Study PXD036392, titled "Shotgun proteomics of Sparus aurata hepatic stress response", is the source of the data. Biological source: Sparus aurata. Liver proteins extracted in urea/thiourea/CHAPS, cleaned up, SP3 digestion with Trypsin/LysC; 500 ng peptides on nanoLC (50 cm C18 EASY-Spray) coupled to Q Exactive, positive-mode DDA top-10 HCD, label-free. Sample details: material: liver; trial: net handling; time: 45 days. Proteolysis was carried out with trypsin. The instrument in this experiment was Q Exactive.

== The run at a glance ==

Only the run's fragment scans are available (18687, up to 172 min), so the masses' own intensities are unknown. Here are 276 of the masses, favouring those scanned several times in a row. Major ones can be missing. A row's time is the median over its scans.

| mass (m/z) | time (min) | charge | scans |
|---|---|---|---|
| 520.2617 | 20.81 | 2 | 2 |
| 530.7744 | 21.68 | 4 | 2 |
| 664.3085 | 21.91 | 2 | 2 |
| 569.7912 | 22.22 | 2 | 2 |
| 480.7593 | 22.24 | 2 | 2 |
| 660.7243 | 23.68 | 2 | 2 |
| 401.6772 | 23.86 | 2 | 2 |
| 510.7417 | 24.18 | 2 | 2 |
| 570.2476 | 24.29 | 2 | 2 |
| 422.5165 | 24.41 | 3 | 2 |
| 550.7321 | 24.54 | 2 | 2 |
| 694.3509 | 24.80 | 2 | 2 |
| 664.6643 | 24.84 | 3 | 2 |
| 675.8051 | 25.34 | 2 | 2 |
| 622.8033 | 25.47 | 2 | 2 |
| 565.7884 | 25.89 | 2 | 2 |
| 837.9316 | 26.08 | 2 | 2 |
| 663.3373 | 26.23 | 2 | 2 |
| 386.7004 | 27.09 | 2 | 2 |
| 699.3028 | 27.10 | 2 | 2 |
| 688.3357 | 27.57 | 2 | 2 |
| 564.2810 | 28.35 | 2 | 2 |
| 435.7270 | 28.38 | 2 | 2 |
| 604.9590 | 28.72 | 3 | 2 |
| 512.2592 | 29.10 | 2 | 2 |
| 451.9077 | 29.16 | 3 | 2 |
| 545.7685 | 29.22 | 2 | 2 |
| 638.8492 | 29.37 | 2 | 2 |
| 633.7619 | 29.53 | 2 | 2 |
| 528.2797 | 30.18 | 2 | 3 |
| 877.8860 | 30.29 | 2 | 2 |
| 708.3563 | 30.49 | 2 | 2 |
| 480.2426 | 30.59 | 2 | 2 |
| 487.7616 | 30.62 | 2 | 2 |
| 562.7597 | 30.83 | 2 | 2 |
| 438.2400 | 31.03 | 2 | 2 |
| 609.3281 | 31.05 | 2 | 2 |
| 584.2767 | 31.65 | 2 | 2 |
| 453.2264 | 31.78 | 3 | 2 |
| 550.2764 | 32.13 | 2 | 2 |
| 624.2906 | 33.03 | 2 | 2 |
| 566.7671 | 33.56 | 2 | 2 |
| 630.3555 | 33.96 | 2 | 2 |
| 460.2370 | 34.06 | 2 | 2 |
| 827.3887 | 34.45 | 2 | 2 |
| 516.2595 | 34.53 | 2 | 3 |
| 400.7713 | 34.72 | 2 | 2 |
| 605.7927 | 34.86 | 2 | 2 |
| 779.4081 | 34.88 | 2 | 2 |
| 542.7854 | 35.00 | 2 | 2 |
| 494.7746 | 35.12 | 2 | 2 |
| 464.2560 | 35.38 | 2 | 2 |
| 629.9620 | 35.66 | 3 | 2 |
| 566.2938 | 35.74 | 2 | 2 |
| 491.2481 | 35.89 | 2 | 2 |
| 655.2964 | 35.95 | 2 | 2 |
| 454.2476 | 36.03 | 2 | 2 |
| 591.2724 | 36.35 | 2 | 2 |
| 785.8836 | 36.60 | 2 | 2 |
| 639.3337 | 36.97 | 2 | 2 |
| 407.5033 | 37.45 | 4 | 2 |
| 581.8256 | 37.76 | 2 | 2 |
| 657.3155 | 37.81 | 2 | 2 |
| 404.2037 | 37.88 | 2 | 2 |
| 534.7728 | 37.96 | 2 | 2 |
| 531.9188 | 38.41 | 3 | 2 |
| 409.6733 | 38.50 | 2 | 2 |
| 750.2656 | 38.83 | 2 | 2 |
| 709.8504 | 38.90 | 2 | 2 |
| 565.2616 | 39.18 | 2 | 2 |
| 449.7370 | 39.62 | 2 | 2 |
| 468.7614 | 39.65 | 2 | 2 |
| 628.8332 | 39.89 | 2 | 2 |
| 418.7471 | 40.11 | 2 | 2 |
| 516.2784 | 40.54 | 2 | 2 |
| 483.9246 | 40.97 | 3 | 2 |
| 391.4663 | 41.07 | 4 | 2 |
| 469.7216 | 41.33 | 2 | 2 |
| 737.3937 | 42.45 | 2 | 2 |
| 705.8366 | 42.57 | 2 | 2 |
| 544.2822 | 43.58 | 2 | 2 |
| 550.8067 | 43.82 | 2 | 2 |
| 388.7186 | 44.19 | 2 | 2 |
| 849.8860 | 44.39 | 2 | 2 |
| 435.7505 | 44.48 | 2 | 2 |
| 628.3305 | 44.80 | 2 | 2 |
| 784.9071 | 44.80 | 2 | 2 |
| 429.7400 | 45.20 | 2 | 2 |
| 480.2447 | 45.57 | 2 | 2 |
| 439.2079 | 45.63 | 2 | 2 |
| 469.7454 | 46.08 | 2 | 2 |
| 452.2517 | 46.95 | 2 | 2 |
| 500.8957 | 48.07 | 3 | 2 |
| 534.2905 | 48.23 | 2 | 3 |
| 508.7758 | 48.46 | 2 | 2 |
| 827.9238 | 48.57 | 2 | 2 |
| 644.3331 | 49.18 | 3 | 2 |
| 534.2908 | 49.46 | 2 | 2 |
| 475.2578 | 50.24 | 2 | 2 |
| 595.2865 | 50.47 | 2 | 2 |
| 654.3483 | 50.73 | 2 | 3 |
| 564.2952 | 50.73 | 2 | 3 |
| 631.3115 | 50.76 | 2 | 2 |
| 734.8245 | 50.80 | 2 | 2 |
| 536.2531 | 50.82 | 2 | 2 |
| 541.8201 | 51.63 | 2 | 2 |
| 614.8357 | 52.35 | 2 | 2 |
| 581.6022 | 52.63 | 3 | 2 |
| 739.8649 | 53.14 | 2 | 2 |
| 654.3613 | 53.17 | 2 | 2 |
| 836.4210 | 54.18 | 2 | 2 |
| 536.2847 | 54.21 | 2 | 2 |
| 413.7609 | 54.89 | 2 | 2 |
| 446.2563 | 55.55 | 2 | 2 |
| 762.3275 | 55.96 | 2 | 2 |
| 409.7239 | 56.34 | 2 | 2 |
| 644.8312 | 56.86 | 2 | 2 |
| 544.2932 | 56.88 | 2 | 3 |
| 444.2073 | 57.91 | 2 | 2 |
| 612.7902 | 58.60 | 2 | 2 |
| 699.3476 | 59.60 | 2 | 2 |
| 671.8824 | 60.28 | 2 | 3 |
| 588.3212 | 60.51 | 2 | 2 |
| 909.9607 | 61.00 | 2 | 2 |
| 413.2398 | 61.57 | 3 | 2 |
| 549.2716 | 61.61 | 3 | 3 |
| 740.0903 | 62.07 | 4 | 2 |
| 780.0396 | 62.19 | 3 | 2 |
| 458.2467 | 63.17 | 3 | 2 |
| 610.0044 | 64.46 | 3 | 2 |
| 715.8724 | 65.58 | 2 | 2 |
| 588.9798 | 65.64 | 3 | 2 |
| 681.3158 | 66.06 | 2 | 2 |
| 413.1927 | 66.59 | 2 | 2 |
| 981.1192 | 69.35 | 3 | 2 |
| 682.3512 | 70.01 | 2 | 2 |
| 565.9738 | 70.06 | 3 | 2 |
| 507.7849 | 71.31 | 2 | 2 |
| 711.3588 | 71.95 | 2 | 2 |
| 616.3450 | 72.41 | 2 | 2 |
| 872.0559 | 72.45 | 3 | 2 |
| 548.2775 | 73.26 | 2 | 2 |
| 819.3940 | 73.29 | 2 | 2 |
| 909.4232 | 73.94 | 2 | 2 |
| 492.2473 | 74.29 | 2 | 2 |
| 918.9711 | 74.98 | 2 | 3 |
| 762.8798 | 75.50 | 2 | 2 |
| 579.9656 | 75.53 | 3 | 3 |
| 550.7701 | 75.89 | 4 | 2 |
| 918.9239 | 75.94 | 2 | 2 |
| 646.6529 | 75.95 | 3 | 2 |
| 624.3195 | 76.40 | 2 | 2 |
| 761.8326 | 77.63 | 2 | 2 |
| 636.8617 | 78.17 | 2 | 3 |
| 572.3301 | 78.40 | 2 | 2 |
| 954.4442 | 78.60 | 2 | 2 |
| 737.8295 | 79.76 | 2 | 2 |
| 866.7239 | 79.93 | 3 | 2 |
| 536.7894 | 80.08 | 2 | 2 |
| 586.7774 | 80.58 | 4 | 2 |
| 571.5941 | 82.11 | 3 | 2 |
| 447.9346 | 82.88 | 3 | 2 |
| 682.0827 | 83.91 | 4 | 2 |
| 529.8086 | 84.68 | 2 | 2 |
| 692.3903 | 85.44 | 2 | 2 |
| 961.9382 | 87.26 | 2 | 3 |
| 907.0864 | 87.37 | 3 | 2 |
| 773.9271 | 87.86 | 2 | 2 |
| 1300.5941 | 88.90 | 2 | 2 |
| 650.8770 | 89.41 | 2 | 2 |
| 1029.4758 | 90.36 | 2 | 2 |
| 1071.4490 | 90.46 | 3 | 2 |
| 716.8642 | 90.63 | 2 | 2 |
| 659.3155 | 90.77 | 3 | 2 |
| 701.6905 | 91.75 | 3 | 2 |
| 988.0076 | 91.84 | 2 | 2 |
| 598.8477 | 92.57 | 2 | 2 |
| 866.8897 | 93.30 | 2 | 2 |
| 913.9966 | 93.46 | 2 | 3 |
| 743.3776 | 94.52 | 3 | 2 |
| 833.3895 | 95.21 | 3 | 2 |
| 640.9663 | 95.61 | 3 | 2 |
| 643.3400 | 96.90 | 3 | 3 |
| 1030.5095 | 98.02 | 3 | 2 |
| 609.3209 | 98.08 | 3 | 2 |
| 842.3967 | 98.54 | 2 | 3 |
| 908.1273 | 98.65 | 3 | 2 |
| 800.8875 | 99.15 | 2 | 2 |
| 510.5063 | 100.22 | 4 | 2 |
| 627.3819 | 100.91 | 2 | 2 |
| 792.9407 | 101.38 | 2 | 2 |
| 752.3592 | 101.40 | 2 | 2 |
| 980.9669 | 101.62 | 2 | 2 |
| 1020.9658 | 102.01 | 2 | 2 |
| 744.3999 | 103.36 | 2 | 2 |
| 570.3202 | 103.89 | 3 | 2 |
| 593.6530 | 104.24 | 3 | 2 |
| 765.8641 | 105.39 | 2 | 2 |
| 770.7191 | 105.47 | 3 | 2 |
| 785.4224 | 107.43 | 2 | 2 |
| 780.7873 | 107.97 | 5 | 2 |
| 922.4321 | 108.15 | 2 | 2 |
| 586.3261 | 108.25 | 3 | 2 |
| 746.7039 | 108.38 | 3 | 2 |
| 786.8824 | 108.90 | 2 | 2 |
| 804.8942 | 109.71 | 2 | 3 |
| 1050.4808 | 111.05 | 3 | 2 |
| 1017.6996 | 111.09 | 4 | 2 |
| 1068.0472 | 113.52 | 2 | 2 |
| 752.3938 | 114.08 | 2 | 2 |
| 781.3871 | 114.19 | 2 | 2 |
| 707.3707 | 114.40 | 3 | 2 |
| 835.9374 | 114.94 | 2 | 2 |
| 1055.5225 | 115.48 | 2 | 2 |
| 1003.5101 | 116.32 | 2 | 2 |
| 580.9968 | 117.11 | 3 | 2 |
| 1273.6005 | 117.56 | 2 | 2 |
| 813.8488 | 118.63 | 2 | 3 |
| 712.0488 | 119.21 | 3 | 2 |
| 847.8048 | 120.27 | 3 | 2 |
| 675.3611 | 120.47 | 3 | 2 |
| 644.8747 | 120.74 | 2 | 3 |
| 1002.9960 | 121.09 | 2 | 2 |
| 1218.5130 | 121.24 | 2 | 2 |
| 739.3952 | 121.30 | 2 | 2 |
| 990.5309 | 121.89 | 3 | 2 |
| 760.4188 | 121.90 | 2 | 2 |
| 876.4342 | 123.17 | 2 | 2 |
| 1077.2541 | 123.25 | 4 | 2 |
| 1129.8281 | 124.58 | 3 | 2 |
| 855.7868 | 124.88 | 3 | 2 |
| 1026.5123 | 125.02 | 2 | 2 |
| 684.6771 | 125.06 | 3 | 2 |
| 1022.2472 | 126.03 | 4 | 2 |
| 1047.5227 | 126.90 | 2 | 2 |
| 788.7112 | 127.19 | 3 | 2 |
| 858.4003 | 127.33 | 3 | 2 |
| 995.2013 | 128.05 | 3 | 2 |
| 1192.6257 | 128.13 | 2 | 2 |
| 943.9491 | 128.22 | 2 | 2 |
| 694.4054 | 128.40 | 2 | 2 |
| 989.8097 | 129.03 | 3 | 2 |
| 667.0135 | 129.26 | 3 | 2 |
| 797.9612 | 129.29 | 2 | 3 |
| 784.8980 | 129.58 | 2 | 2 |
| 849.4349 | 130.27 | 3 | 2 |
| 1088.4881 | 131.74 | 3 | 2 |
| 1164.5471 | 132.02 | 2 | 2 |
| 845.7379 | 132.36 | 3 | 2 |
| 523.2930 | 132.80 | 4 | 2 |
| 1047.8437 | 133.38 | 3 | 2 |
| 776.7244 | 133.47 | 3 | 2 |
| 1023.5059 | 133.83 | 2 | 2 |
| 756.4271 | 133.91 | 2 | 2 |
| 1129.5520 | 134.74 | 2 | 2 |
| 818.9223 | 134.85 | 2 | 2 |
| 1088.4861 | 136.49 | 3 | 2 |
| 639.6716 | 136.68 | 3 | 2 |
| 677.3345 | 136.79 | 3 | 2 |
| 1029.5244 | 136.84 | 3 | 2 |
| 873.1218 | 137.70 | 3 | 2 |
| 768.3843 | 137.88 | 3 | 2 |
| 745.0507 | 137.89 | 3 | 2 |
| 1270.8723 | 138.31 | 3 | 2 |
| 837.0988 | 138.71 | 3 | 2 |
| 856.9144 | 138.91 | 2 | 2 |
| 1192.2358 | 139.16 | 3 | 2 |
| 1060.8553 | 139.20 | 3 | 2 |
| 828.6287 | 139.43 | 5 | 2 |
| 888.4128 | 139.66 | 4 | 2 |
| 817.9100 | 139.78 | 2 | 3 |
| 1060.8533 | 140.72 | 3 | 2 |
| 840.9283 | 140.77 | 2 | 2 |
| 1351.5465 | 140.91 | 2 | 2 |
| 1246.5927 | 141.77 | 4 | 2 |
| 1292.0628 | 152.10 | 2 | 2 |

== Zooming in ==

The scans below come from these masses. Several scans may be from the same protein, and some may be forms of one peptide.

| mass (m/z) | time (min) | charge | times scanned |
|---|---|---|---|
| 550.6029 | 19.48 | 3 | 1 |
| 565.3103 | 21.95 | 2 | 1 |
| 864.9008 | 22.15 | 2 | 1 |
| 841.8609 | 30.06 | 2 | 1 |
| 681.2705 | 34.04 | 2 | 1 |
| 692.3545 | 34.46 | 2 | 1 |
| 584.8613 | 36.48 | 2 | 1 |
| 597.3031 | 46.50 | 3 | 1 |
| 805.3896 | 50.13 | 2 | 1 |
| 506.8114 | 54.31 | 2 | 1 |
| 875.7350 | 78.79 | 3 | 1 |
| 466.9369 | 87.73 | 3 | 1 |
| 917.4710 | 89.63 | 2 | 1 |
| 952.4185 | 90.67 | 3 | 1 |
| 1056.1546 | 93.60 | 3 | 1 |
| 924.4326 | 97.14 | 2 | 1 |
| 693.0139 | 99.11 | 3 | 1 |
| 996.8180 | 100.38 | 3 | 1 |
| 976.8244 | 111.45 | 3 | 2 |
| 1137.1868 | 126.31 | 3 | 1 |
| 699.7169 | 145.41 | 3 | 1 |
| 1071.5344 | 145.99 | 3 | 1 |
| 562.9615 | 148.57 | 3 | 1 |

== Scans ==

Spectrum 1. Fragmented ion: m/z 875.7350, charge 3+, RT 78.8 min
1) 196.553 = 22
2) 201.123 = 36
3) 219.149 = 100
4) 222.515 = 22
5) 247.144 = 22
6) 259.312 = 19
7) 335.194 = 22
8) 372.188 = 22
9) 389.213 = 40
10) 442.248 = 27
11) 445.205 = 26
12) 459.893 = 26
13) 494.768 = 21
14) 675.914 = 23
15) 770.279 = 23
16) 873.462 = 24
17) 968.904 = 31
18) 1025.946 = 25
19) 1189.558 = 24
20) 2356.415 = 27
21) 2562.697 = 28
Assignment: FVNTSFSASFSC(cam)THNSYWIQNK
Est. probability: 60%
Explained peaks:
m/z 219.15: a2
m/z 389.21: y3
m/z 445.21: b4-NH3
m/z 1189.56: y9
m/z 372.19: y3-NH3
m/z 247.14: b2

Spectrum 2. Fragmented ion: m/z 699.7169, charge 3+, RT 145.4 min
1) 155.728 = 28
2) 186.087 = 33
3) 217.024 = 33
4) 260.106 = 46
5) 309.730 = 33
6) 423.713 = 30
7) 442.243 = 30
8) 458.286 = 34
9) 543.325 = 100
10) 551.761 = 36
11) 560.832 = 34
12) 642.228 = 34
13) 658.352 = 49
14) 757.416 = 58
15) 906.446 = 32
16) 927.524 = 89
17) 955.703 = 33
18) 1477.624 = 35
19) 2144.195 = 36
Assignment: VC(cam)LLQDSLLQGLVDSPALR
Est. probability: 90%
Explained peaks:
m/z 543.33: y5
m/z 927.52: y9
m/z 757.42: y7
m/z 658.35: y6
m/z 260.11: b2
m/z 186.09: internal-QG

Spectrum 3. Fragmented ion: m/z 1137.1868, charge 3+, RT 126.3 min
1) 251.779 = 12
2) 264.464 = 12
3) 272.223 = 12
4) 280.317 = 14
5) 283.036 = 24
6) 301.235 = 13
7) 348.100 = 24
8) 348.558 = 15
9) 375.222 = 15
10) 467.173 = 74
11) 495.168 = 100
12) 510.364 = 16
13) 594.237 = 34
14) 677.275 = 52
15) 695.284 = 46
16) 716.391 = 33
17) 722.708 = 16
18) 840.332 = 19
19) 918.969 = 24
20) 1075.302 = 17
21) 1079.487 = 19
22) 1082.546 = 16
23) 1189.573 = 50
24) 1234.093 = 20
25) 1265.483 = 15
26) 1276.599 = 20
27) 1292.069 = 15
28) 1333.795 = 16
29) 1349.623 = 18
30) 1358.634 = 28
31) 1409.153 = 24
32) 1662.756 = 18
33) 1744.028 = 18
Assignment: C(pyrocam)FGFVTYSSPEEADAAMAARPHTVDGNAVEVK
Est. probability: 40%
Explained peaks:
m/z 495.17: b4
m/z 467.17: a4
m/z 677.28: b6-H2O
m/z 1189.57: y23 2+
m/z 695.28: b6
m/z 594.24: b5
m/z 716.39: y7
m/z 918.97: y18 2+
m/z 348.10: b3
m/z 1276.60: y25 2+
m/z 840.33: b7-H2O
m/z 1349.62: y26-NH3 2+
m/z 375.22: y3

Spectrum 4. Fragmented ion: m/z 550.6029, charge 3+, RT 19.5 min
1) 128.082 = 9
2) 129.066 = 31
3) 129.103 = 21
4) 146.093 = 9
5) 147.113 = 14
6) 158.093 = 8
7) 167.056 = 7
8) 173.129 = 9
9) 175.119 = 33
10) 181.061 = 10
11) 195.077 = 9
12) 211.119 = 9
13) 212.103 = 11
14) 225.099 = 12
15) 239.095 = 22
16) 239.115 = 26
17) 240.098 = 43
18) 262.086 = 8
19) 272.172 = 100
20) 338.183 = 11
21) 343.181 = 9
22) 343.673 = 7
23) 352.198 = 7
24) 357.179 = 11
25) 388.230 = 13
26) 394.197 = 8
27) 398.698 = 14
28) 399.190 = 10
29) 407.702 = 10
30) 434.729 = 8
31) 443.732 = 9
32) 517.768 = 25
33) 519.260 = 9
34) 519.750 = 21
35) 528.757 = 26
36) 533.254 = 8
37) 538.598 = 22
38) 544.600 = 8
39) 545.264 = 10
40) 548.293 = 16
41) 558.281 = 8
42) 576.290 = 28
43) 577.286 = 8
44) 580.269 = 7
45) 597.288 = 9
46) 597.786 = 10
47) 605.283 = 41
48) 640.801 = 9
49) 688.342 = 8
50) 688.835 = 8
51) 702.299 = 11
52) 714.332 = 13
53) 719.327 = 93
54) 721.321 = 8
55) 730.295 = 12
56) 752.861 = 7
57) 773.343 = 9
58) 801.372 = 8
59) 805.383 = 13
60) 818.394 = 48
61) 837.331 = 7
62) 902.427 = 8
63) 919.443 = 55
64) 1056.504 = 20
Assignment: QQLSHHTVNGC(cam)NVR
Est. probability: 99%
Explained peaks:
m/z 719.33: y6
m/z 919.44: y8
m/z 818.39: y7
m/z 240.10: b2-NH3
m/z 605.28: y5
m/z 175.12: y1
m/z 576.29: b5-H2O
m/z 239.12: b2-H2O
m/z 528.76: y9 2+
m/z 519.75: y9-H2O 2+
m/z 1056.50: y9
m/z 388.23: y3
m/z 714.33: b6-NH3
m/z 225.10: internal-SH
m/z 338.18: internal-LSH
m/z 702.30: y6-NH3
m/z 357.18: b6-H2O 2+
m/z 597.79: y10 2+ isotope
m/z 407.70: b7-H2O 2+
m/z 640.80: y11 2+
m/z 597.29: y10 2+
m/z 158.09: y1-NH3
m/z 688.84: y12-NH3 2+
m/z 801.37: y7-NH3
m/z 688.34: y12-H2O 2+
m/z 544.60: prec-H2O 3+
m/z 752.86: y13-NH3 2+
m/z 352.20: b3-H2O

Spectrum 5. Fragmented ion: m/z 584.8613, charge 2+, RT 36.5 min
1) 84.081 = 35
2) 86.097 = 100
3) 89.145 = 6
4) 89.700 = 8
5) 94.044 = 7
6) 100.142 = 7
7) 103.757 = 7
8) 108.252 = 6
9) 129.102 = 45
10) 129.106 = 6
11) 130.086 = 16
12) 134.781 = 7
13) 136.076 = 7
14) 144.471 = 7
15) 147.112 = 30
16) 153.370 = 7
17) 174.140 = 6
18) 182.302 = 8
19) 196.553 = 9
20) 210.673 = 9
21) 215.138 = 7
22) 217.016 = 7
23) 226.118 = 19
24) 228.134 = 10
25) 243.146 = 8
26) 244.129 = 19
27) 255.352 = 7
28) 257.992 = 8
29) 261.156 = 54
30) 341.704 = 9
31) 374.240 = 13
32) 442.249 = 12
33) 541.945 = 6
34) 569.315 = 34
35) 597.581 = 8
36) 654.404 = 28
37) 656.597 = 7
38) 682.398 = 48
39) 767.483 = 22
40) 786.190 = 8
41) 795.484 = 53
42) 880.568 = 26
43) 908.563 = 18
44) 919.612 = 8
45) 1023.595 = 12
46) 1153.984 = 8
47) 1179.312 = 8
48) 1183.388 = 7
Assignment: RAQVNILINK
Est. probability: 99%
Explained peaks:
m/z 86.10: imm. L/I
m/z 261.16: y2
m/z 795.48: b7
m/z 682.40: b6
m/z 129.10: y1-H2O
m/z 84.08: imm. K-NH3
m/z 569.32: b5
m/z 147.11: y1
m/z 654.40: a6
m/z 880.57: a8
m/z 244.13: y2-NH3
m/z 908.56: b8
m/z 130.09: y1-NH3
m/z 374.24: y3
m/z 228.13: internal-QV
m/z 341.70: b6 2+
m/z 243.15: y2-H2O

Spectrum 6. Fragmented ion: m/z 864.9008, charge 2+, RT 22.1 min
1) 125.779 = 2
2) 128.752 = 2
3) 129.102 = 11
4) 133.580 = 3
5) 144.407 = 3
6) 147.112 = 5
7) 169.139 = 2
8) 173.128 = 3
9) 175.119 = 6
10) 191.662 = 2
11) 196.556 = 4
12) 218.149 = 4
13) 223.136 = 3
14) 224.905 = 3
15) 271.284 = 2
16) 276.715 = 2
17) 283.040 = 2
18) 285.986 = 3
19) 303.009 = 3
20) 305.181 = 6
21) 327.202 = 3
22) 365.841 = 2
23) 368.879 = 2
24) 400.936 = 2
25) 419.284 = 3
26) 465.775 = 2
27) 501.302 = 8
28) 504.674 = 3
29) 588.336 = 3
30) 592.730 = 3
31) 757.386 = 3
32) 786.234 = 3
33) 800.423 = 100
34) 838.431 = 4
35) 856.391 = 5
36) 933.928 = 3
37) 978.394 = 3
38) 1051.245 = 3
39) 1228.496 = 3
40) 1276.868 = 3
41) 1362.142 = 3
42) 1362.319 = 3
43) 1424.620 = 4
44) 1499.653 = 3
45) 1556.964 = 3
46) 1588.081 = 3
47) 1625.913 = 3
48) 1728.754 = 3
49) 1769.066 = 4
Assignment: KTSNEDDTSYSPVSAK
Est. probability: 99%
Explained peaks:
m/z 129.10: y1-H2O
m/z 501.30: y5
m/z 305.18: y3
m/z 147.11: y1
m/z 856.39: prec-NH3 2+
m/z 838.43: y8
m/z 218.15: y2
m/z 1424.62: b13
m/z 588.34: y6
m/z 978.39: b9
m/z 1499.65: y14
m/z 1228.50: b11

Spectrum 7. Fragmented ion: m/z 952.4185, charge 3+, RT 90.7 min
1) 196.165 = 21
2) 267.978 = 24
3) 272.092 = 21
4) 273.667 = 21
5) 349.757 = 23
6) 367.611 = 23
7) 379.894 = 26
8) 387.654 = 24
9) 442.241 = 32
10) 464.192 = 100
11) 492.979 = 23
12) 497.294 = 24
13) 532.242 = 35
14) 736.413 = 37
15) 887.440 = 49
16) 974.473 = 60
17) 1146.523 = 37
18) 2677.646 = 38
Assignment: ITDAMIC(cam)AGASGVSSC(cam)QGDSGGPLVC(cam)ER
Est. probability: 60%
Explained peaks:
m/z 464.19: y3
m/z 974.47: y9
m/z 887.44: y8
m/z 1146.52: y11
m/z 532.24: b5

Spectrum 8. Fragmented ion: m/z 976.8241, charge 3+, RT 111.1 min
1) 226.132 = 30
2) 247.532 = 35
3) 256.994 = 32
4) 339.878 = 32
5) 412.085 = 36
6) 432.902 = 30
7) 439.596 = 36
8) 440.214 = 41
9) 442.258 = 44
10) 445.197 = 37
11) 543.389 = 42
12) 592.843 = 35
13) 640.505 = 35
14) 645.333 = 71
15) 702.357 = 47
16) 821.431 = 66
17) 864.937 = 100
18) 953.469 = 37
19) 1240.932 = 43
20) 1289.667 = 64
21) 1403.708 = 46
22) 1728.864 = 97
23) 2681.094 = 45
Assignment: MGLSNQDEVLLPLDNPSGNITGTVC(cam)RK
Est. probability: 60%
Explained peaks:
m/z 864.94: y16 2+
m/z 1728.86: y16
m/z 645.33: y12 2+
m/z 821.43: y7
m/z 1289.67: y12
m/z 702.36: y13 2+
m/z 1403.71: y13
m/z 440.21: internal-PLDN

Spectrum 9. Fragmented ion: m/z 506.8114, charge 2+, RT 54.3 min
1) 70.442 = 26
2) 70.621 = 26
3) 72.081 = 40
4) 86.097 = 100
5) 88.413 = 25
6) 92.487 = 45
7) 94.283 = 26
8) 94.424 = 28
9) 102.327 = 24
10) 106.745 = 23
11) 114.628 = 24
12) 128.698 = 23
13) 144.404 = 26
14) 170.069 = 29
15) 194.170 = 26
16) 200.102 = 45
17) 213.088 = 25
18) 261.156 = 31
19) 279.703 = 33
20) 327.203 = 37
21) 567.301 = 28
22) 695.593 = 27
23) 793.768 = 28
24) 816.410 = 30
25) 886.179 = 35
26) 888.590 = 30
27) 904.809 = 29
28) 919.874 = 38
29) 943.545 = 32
Assignment: AQVNILINK
Est. probability: 90%
Explained peaks:
m/z 86.10: imm. L/I
m/z 200.10: b2
m/z 72.08: imm. V
m/z 327.20: internal-VNI
m/z 261.16: y2

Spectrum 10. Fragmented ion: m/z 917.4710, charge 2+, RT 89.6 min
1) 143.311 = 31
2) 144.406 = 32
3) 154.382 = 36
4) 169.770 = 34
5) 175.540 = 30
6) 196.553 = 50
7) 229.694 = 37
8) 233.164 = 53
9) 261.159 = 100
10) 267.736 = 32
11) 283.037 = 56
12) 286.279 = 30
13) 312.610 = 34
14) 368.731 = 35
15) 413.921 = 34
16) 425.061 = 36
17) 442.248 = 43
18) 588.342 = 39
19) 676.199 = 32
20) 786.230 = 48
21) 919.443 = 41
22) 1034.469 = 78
Assignment: LFVGGLNVDTDDDGLRK
Est. probability: 90%
Explained peaks:
m/z 261.16: b2
m/z 1034.47: y9
m/z 233.16: a2
m/z 919.44: y8
m/z 588.34: y5

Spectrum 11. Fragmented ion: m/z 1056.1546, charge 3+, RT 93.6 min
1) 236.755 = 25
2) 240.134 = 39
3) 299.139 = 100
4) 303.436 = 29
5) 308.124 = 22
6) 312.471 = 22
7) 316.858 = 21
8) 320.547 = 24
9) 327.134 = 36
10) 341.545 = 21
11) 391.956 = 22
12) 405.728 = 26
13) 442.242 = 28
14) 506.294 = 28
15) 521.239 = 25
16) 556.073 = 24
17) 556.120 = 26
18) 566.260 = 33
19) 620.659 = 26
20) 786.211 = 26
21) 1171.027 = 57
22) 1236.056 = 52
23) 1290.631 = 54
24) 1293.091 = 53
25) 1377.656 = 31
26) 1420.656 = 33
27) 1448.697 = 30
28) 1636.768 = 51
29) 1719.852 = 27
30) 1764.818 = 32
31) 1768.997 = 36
Assignment: YYGSLLESTC(cam)DLQTSASSC(cam)SVSC(cam)RPLPK
Est. probability: 90%
Explained peaks:
m/z 299.14: a2
m/z 1171.03: y21 2+
m/z 1290.63: y11
m/z 1636.77: y15
m/z 327.13: b2
m/z 566.26: b5-H2O
m/z 1420.66: y26 2+
m/z 1764.82: y16
m/z 1377.66: y12
m/z 1448.70: y13
m/z 308.12: internal-YGS

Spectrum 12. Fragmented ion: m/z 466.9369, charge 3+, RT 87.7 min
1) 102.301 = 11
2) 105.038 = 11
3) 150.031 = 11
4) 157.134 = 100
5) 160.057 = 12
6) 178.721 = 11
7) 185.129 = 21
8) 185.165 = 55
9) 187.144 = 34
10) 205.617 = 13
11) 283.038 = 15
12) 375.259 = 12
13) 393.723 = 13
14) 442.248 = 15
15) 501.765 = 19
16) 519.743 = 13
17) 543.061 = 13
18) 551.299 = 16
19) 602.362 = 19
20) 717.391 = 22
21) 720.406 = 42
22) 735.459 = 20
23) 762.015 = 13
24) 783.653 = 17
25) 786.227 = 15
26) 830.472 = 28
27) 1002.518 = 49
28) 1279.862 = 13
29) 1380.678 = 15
Assignment: AILVGDLDDALRK
Est. probability: 99%
Explained peaks:
m/z 157.13: a2
m/z 1002.52: y9
m/z 830.47: y7
m/z 717.39: y6
m/z 185.13: b2
m/z 602.36: y5
m/z 501.77: y9 2+
m/z 551.30: y10 2+

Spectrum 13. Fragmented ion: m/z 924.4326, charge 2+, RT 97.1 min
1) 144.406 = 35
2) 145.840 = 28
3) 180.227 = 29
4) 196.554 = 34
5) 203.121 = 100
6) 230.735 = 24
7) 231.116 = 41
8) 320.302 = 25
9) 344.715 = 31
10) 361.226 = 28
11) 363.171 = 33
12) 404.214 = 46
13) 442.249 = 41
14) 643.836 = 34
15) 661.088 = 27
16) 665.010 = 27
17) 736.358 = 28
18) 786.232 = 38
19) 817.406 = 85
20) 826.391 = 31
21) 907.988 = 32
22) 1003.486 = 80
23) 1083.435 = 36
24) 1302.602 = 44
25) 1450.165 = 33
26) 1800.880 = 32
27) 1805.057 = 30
Assignment: MVSDINNAWGNLEGAEK
Est. probability: 90%
Explained peaks:
m/z 203.12: a2
m/z 817.41: y8
m/z 1003.49: y9
m/z 404.21: y4
m/z 1302.60: y12
m/z 231.12: b2

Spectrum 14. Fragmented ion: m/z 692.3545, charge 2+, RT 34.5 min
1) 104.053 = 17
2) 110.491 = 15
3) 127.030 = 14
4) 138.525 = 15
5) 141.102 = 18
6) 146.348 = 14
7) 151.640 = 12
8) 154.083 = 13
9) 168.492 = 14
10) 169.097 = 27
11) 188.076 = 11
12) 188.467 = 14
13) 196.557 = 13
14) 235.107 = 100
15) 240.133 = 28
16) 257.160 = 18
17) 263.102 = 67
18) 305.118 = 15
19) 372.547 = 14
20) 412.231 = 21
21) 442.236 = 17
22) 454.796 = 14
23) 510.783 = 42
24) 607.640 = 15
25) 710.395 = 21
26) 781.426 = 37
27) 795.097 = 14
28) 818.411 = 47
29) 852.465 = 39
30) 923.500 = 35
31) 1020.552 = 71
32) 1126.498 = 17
Assignment: DFTPAAAQVAHQK
Est. probability: 99%
Explained peaks:
m/z 235.11: a2
m/z 1020.55: y10
m/z 263.10: b2
m/z 510.78: y10 2+
m/z 852.47: y8
m/z 781.43: y7
m/z 923.50: y9
m/z 240.13: internal-PAA
m/z 169.10: internal-PA
m/z 710.40: y6
m/z 412.23: y3
m/z 141.10: internal-PA-CO
m/z 257.16: y2-H2O

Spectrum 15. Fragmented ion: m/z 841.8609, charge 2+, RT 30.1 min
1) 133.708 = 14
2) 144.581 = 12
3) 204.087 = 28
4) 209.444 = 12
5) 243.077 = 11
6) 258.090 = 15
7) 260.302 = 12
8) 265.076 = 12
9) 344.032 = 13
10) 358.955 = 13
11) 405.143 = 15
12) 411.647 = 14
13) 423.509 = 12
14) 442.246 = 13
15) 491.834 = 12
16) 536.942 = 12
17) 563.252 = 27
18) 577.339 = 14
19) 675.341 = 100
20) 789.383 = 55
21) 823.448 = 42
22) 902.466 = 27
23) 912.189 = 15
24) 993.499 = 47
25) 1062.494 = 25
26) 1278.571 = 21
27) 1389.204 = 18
Assignment: MSGESEC(cam)LNPSTQSR
Est. probability: 90%
Explained peaks:
m/z 675.34: y6
m/z 789.38: y7
m/z 902.47: y8
m/z 1062.49: y9
m/z 1278.57: y11
m/z 405.14: b4
m/z 258.09: b3-H2O

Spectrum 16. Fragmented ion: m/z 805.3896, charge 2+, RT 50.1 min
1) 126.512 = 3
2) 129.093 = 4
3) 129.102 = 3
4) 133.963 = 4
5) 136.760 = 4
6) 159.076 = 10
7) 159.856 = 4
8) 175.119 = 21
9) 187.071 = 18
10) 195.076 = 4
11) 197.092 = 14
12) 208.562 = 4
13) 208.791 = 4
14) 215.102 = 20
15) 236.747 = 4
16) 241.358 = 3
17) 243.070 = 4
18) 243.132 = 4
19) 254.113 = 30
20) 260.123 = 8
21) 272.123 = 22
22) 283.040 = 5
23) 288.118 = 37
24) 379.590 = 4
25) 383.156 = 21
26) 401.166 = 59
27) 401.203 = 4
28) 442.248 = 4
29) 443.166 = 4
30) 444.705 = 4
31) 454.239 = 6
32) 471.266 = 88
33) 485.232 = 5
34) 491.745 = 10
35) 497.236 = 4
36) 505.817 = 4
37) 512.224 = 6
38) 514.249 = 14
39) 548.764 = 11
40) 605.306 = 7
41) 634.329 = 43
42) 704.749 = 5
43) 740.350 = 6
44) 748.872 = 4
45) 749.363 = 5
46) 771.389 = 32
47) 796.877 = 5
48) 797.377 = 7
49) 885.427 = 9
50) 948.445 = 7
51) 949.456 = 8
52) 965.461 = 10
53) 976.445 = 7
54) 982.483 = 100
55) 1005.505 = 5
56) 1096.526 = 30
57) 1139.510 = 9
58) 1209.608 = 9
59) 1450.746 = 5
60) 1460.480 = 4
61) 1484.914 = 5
Assignment: (ac)-ATGELNPNHYPAQR
Est. probability: 99%
Explained peaks:
m/z 982.48: y8
m/z 471.27: y4
m/z 401.17: b4
m/z 634.33: y5
m/z 288.12: internal-TGE
m/z 771.39: y6
m/z 1096.53: y9
m/z 254.11: b3-H2O
m/z 272.12: b3
m/z 175.12: y1
m/z 383.16: b4-H2O
m/z 215.10: b2
m/z 187.07: internal-GE
m/z 197.09: b2-H2O
m/z 514.25: b5
m/z 548.76: y9 2+
m/z 491.75: y8 2+
m/z 159.08: internal-TG
m/z 965.46: y8-NH3
m/z 885.43: y7
m/z 1139.51: b10
m/z 1209.61: y10
m/z 949.46: a9 isotope
m/z 976.45: b9
m/z 797.38: prec-NH3 2+ isotope
m/z 948.45: a9
m/z 605.31: y10 2+
m/z 740.35: y13-NH3 2+
m/z 454.24: y4-NH3
m/z 512.22: internal-PNHY
m/z 796.88: prec-NH3 2+
m/z 401.20: internal-TGEL
m/z 243.13: internal-EL

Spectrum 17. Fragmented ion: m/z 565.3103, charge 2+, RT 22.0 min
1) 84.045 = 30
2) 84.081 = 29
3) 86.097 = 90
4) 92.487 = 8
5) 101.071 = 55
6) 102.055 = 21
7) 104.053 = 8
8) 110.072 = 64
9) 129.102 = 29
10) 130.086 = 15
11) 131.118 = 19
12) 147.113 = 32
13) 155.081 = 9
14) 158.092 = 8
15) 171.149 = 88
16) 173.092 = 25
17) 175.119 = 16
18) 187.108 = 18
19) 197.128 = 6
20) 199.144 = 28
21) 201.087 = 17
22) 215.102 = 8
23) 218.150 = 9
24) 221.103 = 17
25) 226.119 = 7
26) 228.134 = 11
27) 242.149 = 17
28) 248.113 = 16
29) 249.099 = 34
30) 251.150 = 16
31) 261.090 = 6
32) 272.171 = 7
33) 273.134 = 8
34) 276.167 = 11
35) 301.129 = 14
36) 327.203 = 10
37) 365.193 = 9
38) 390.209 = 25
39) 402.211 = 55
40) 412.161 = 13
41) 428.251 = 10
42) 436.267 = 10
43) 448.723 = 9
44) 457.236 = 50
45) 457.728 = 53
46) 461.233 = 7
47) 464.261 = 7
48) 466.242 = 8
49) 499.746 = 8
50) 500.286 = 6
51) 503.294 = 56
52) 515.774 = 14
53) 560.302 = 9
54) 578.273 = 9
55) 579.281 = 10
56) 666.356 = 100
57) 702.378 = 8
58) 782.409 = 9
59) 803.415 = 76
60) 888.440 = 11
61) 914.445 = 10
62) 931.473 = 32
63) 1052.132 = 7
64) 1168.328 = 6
Assignment: VVQHYLNTR
Est. probability: 99%
Explained peaks:
m/z 666.36: y5
m/z 86.10: imm. L/I
m/z 171.15: a2
m/z 803.42: y6
m/z 110.07: imm. H
m/z 503.29: y4
m/z 101.07: imm. Q
m/z 402.21: y6 2+
m/z 457.73: y7-NH3 2+
m/z 457.24: y7-H2O 2+
m/z 931.47: y7
m/z 84.05: imm. Q-NH3
m/z 199.14: b2
m/z 390.21: y3
m/z 175.12: y1
m/z 515.77: y8 2+
m/z 301.13: internal-HY
m/z 276.17: y2
m/z 228.13: internal-VQ
m/z 436.27: a4
m/z 914.45: y7-NH3
m/z 327.20: b3
m/z 365.19: internal-VQH
m/z 273.13: internal-HY-CO
m/z 466.24: y7 2+
m/z 158.09: y1-NH3
m/z 464.26: b4
Likely co-fragmented peptide: IQGEAAVNEAK/2 at m/z 565.30, with y1 147.11, y2 218.15, b2 242.15, y4 461.23, y5 560.30, y7 702.38, y9 888.44

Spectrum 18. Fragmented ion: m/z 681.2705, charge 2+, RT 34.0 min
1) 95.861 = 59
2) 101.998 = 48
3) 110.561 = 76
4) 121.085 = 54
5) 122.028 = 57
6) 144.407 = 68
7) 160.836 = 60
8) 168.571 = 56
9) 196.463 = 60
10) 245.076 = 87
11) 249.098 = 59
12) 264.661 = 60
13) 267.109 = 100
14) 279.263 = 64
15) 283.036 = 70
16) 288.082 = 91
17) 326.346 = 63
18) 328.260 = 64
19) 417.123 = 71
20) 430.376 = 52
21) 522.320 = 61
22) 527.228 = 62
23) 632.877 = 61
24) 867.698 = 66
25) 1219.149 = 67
Assignment: DGDEVTM(ox)AGYC(cam)K
Est. probability: 90%
Explained peaks:
m/z 288.08: b3
m/z 417.12: b4
m/z 527.23: y4

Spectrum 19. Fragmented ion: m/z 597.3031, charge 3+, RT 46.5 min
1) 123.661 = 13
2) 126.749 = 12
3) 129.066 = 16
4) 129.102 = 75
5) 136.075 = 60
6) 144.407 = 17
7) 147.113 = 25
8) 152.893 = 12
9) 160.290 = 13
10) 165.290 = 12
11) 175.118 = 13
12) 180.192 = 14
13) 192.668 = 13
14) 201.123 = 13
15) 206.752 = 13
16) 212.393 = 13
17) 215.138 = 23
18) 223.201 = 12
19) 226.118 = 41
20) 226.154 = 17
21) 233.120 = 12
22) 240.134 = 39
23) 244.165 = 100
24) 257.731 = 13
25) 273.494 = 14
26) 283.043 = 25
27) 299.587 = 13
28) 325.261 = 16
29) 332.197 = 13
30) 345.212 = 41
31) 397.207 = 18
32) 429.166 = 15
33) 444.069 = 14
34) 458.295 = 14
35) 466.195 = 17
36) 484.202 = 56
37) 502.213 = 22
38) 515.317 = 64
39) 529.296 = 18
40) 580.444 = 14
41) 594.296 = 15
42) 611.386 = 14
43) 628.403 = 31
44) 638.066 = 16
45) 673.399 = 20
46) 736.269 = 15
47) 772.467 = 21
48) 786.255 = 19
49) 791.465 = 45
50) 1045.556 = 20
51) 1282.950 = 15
Assignment: EKEDPQNGTYIGLTPK
Est. probability: 99%
Explained peaks:
m/z 244.17: y2
m/z 129.10: y1-H2O
m/z 515.32: y5
m/z 136.08: imm. Y
m/z 484.20: b4-H2O
m/z 791.47: y7
m/z 226.12: internal-PQ
m/z 345.21: y3
m/z 240.13: b2-H2O
m/z 628.40: y6
m/z 147.11: y1
m/z 215.14: internal-LT
m/z 502.21: b4
m/z 1045.56: y10-H2O
m/z 226.15: y2-H2O
m/z 458.30: y4

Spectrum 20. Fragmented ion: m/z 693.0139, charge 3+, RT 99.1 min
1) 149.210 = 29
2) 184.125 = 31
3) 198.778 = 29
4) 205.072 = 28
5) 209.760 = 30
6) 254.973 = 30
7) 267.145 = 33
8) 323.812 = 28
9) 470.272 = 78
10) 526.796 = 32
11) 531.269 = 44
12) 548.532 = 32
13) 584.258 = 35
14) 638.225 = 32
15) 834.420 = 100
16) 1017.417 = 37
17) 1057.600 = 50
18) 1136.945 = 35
Assignment: RYPNVFGIGDC(cam)TNLPTPR
Est. probability: 60%
Explained peaks:
m/z 834.42: b7
m/z 470.27: y4
m/z 531.27: b4

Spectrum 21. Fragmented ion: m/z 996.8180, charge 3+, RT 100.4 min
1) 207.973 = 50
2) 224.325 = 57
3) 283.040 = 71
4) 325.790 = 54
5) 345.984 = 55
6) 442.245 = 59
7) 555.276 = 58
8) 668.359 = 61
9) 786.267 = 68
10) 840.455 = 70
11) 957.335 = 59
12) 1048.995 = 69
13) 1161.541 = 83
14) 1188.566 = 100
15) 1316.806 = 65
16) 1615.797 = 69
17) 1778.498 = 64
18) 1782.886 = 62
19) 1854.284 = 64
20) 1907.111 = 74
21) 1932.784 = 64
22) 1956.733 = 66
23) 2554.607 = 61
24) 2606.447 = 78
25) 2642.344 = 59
Assignment: VGDSPVIGAGGYADNLSGAVSC(cam)TGHGESILK
Est. probability: 60%
Explained peaks:
m/z 1188.57: y11
m/z 840.46: y8
m/z 1615.80: y16
m/z 668.36: b7
m/z 555.28: b6

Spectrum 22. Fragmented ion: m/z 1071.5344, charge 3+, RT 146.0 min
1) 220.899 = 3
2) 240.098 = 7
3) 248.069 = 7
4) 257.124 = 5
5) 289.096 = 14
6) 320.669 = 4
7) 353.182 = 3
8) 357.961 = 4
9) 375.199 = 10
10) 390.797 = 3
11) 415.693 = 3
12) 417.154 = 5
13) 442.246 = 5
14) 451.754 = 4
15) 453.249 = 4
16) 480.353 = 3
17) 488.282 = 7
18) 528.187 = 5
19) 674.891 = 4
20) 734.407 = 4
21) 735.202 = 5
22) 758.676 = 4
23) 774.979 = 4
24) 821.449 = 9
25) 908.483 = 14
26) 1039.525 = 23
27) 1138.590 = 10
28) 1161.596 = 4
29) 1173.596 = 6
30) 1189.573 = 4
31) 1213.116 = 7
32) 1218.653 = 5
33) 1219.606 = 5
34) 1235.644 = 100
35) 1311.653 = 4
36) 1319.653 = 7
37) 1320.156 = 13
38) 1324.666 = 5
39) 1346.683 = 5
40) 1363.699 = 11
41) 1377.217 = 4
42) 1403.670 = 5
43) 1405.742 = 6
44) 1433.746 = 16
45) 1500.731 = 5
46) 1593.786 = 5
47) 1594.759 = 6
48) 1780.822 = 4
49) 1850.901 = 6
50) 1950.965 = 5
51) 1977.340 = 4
Assignment: ITSC(cam)LDVLDRFLC(cam)QQQPVMSSFVLAER
Est. probability: 99%
Explained peaks:
m/z 1235.64: y11
m/z 1039.53: y9
m/z 1433.75: b12
m/z 908.48: y8
m/z 289.10: internal-C(cam)Q
m/z 1320.16: y22 2+ isotope
m/z 1363.70: y12
m/z 375.20: y3
m/z 1138.59: y10
m/z 821.45: y7
m/z 248.07: internal-SC(cam)
m/z 1319.65: y22 2+
m/z 488.28: y4
m/z 1173.60: b10
m/z 1405.74: a12
m/z 1346.68: y12-NH3
m/z 1593.79: b13
m/z 257.12: internal-QQ
m/z 417.15: internal-C(cam)QQ
m/z 453.25: internal-QQPV

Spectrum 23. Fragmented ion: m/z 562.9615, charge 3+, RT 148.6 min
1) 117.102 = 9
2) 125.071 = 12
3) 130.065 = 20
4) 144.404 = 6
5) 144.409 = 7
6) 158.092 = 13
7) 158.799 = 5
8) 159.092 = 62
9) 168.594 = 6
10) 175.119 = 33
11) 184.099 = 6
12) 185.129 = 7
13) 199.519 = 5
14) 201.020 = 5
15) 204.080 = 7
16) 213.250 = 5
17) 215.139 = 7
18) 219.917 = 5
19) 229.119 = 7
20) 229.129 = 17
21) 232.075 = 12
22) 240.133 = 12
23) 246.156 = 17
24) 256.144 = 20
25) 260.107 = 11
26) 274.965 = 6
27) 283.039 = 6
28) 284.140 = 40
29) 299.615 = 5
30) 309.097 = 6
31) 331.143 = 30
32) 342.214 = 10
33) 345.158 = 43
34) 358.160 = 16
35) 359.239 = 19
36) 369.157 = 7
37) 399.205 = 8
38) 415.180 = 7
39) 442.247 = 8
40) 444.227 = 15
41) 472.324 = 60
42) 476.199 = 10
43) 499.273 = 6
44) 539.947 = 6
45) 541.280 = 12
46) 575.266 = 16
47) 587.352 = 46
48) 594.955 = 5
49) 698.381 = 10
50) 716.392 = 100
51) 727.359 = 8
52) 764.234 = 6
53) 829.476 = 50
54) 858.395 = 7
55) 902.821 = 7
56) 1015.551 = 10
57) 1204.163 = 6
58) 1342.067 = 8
Assignment: VC(cam)ALMPWIEDILAR
Est. probability: 99%
Explained peaks:
m/z 716.39: y6
m/z 159.09: imm. W
m/z 472.32: y4
m/z 829.48: y7
m/z 587.35: y5
m/z 345.16: internal-C(cam)AL
m/z 284.14: internal-PW
m/z 175.12: y1
m/z 331.14: b3
m/z 256.14: internal-PW-CO
m/z 359.24: y3
m/z 246.16: y2
m/z 229.13: y2-NH3
m/z 358.16: internal-IED
m/z 575.27: b5
m/z 444.23: b4
m/z 158.09: y1-NH3
m/z 232.08: internal-C(cam)A
m/z 260.11: b2
m/z 476.20: internal-C(cam)ALM
m/z 698.38: y6-H2O
m/z 342.21: y3-NH3
m/z 1015.55: y8
m/z 204.08: internal-C(cam)A-CO
m/z 229.12: internal-DI
m/z 185.13: internal-AL
m/z 858.40: b7
m/z 415.18: internal-MPW
m/z 499.27: y8-H2O 2+

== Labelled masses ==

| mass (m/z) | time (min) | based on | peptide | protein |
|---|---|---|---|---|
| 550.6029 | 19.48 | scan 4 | QQLSHHTVNGC(cam)NVR | FAH |
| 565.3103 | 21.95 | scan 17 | VVQHYLNTR | Cystatin LXN-type domain-containing protein (A0A671VXW4) |
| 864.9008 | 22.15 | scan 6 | KTSNEDDTSYSPVSAK | a variant or close relative of Lysosome membrane protein 2-like (A0A671V3F1) |
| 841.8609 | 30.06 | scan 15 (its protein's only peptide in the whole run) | MSGESEC(cam)LNPSTQSR | SLK (rests on one peptide) |
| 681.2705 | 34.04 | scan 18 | DGDEVTM(ox)AGYC(cam)K | FAH |
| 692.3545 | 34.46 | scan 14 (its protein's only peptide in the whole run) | DFTPAAAQVAHQK | DAP (rests on one peptide) |
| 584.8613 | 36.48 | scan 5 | RAQVNILINK | Lysosome membrane protein 2-like (A0A671V3F1) |
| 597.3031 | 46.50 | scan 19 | EKEDPQNGTYIGLTPK | Lysosome membrane protein 2-like (A0A671V3F1) |
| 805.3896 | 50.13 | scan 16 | (ac)-ATGELNPNHYPAQR | Cystatin LXN-type domain-containing protein (A0A671VXW4) |
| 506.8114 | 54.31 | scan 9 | AQVNILINK | Lysosome membrane protein 2-like (A0A671V3F1) |
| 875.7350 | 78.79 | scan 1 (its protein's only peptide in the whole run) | FVNTSFSASFSC(cam)THNSYWIQNK (uncertain) | si:dkey-11p23.7, if the peptide is right (rests on one peptide) |
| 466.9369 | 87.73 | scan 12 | AILVGDLDDALRK | Epoxide hydrolase 2, cytoplasmic (A0A671Z0Y3) |
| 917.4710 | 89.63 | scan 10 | LFVGGLNVDTDDDGLRK | HNRNPA0 |
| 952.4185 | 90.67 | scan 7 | ITDAMIC(cam)AGASGVSSC(cam)QGDSGGPLVC(cam)ER (uncertain) | CHTRI, if the peptide is right |
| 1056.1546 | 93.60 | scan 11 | YYGSLLESTC(cam)DLQTSASSC(cam)SVSC(cam)RPLPK | Arsenite methyltransferase (A0A671XKW9) |
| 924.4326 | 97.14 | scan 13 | MVSDINNAWGNLEGAEK | ACTN1 |
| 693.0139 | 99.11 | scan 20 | RYPNVFGIGDC(cam)TNLPTPR (uncertain) | SQOR, if the peptide is right |
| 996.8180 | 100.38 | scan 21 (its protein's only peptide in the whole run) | VGDSPVIGAGGYADNLSGAVSC(cam)TGHGESILK (uncertain) | si:dkey-103j14.5, if the peptide is right (rests on one peptide) |
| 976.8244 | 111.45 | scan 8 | MGLSNQDEVLLPLDNPSGNITGTVC(cam)RK (uncertain) | uox, if the peptide is right |
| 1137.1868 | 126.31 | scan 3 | C(pyrocam)FGFVTYSSPEEADAAMAARPHTVDGNAVEVK (only a guess) | HNRNPA0, if the peptide is right |
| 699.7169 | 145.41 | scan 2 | VC(cam)LLQDSLLQGLVDSPALR | FASN |
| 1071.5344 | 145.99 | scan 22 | ITSC(cam)LDVLDRFLC(cam)QQQPVMSSFVLAER | FASN |
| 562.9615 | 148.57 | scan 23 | VC(cam)ALMPWIEDILAR | trypsin (A0A671WIX1) |

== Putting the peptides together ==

- Scans 2 and 22: 2 peptides of Fatty acid synthase (FASN, A0A671VHI6). These scans cover residues 1193-1211 and 2077-2103 of its 2493 residues.
- Scans 4 and 18: 2 peptides of Fumarylacetoacetase (FAH, A0A671THB9). These scans cover residues 328-341 and 386-397 of its 418 residues.
- Scans 5, 6, 9 and 19: 4 peptides of Lysosome membrane protein 2-like (LOC115592573, A0A671V3F1) or of its close relatives.
- Scans 16 and 17: 2 peptides of Cystatin LXN-type domain-containing protein (A0A671VXW4). These scans cover residues 2-15 and 19-27 of its 76 residues.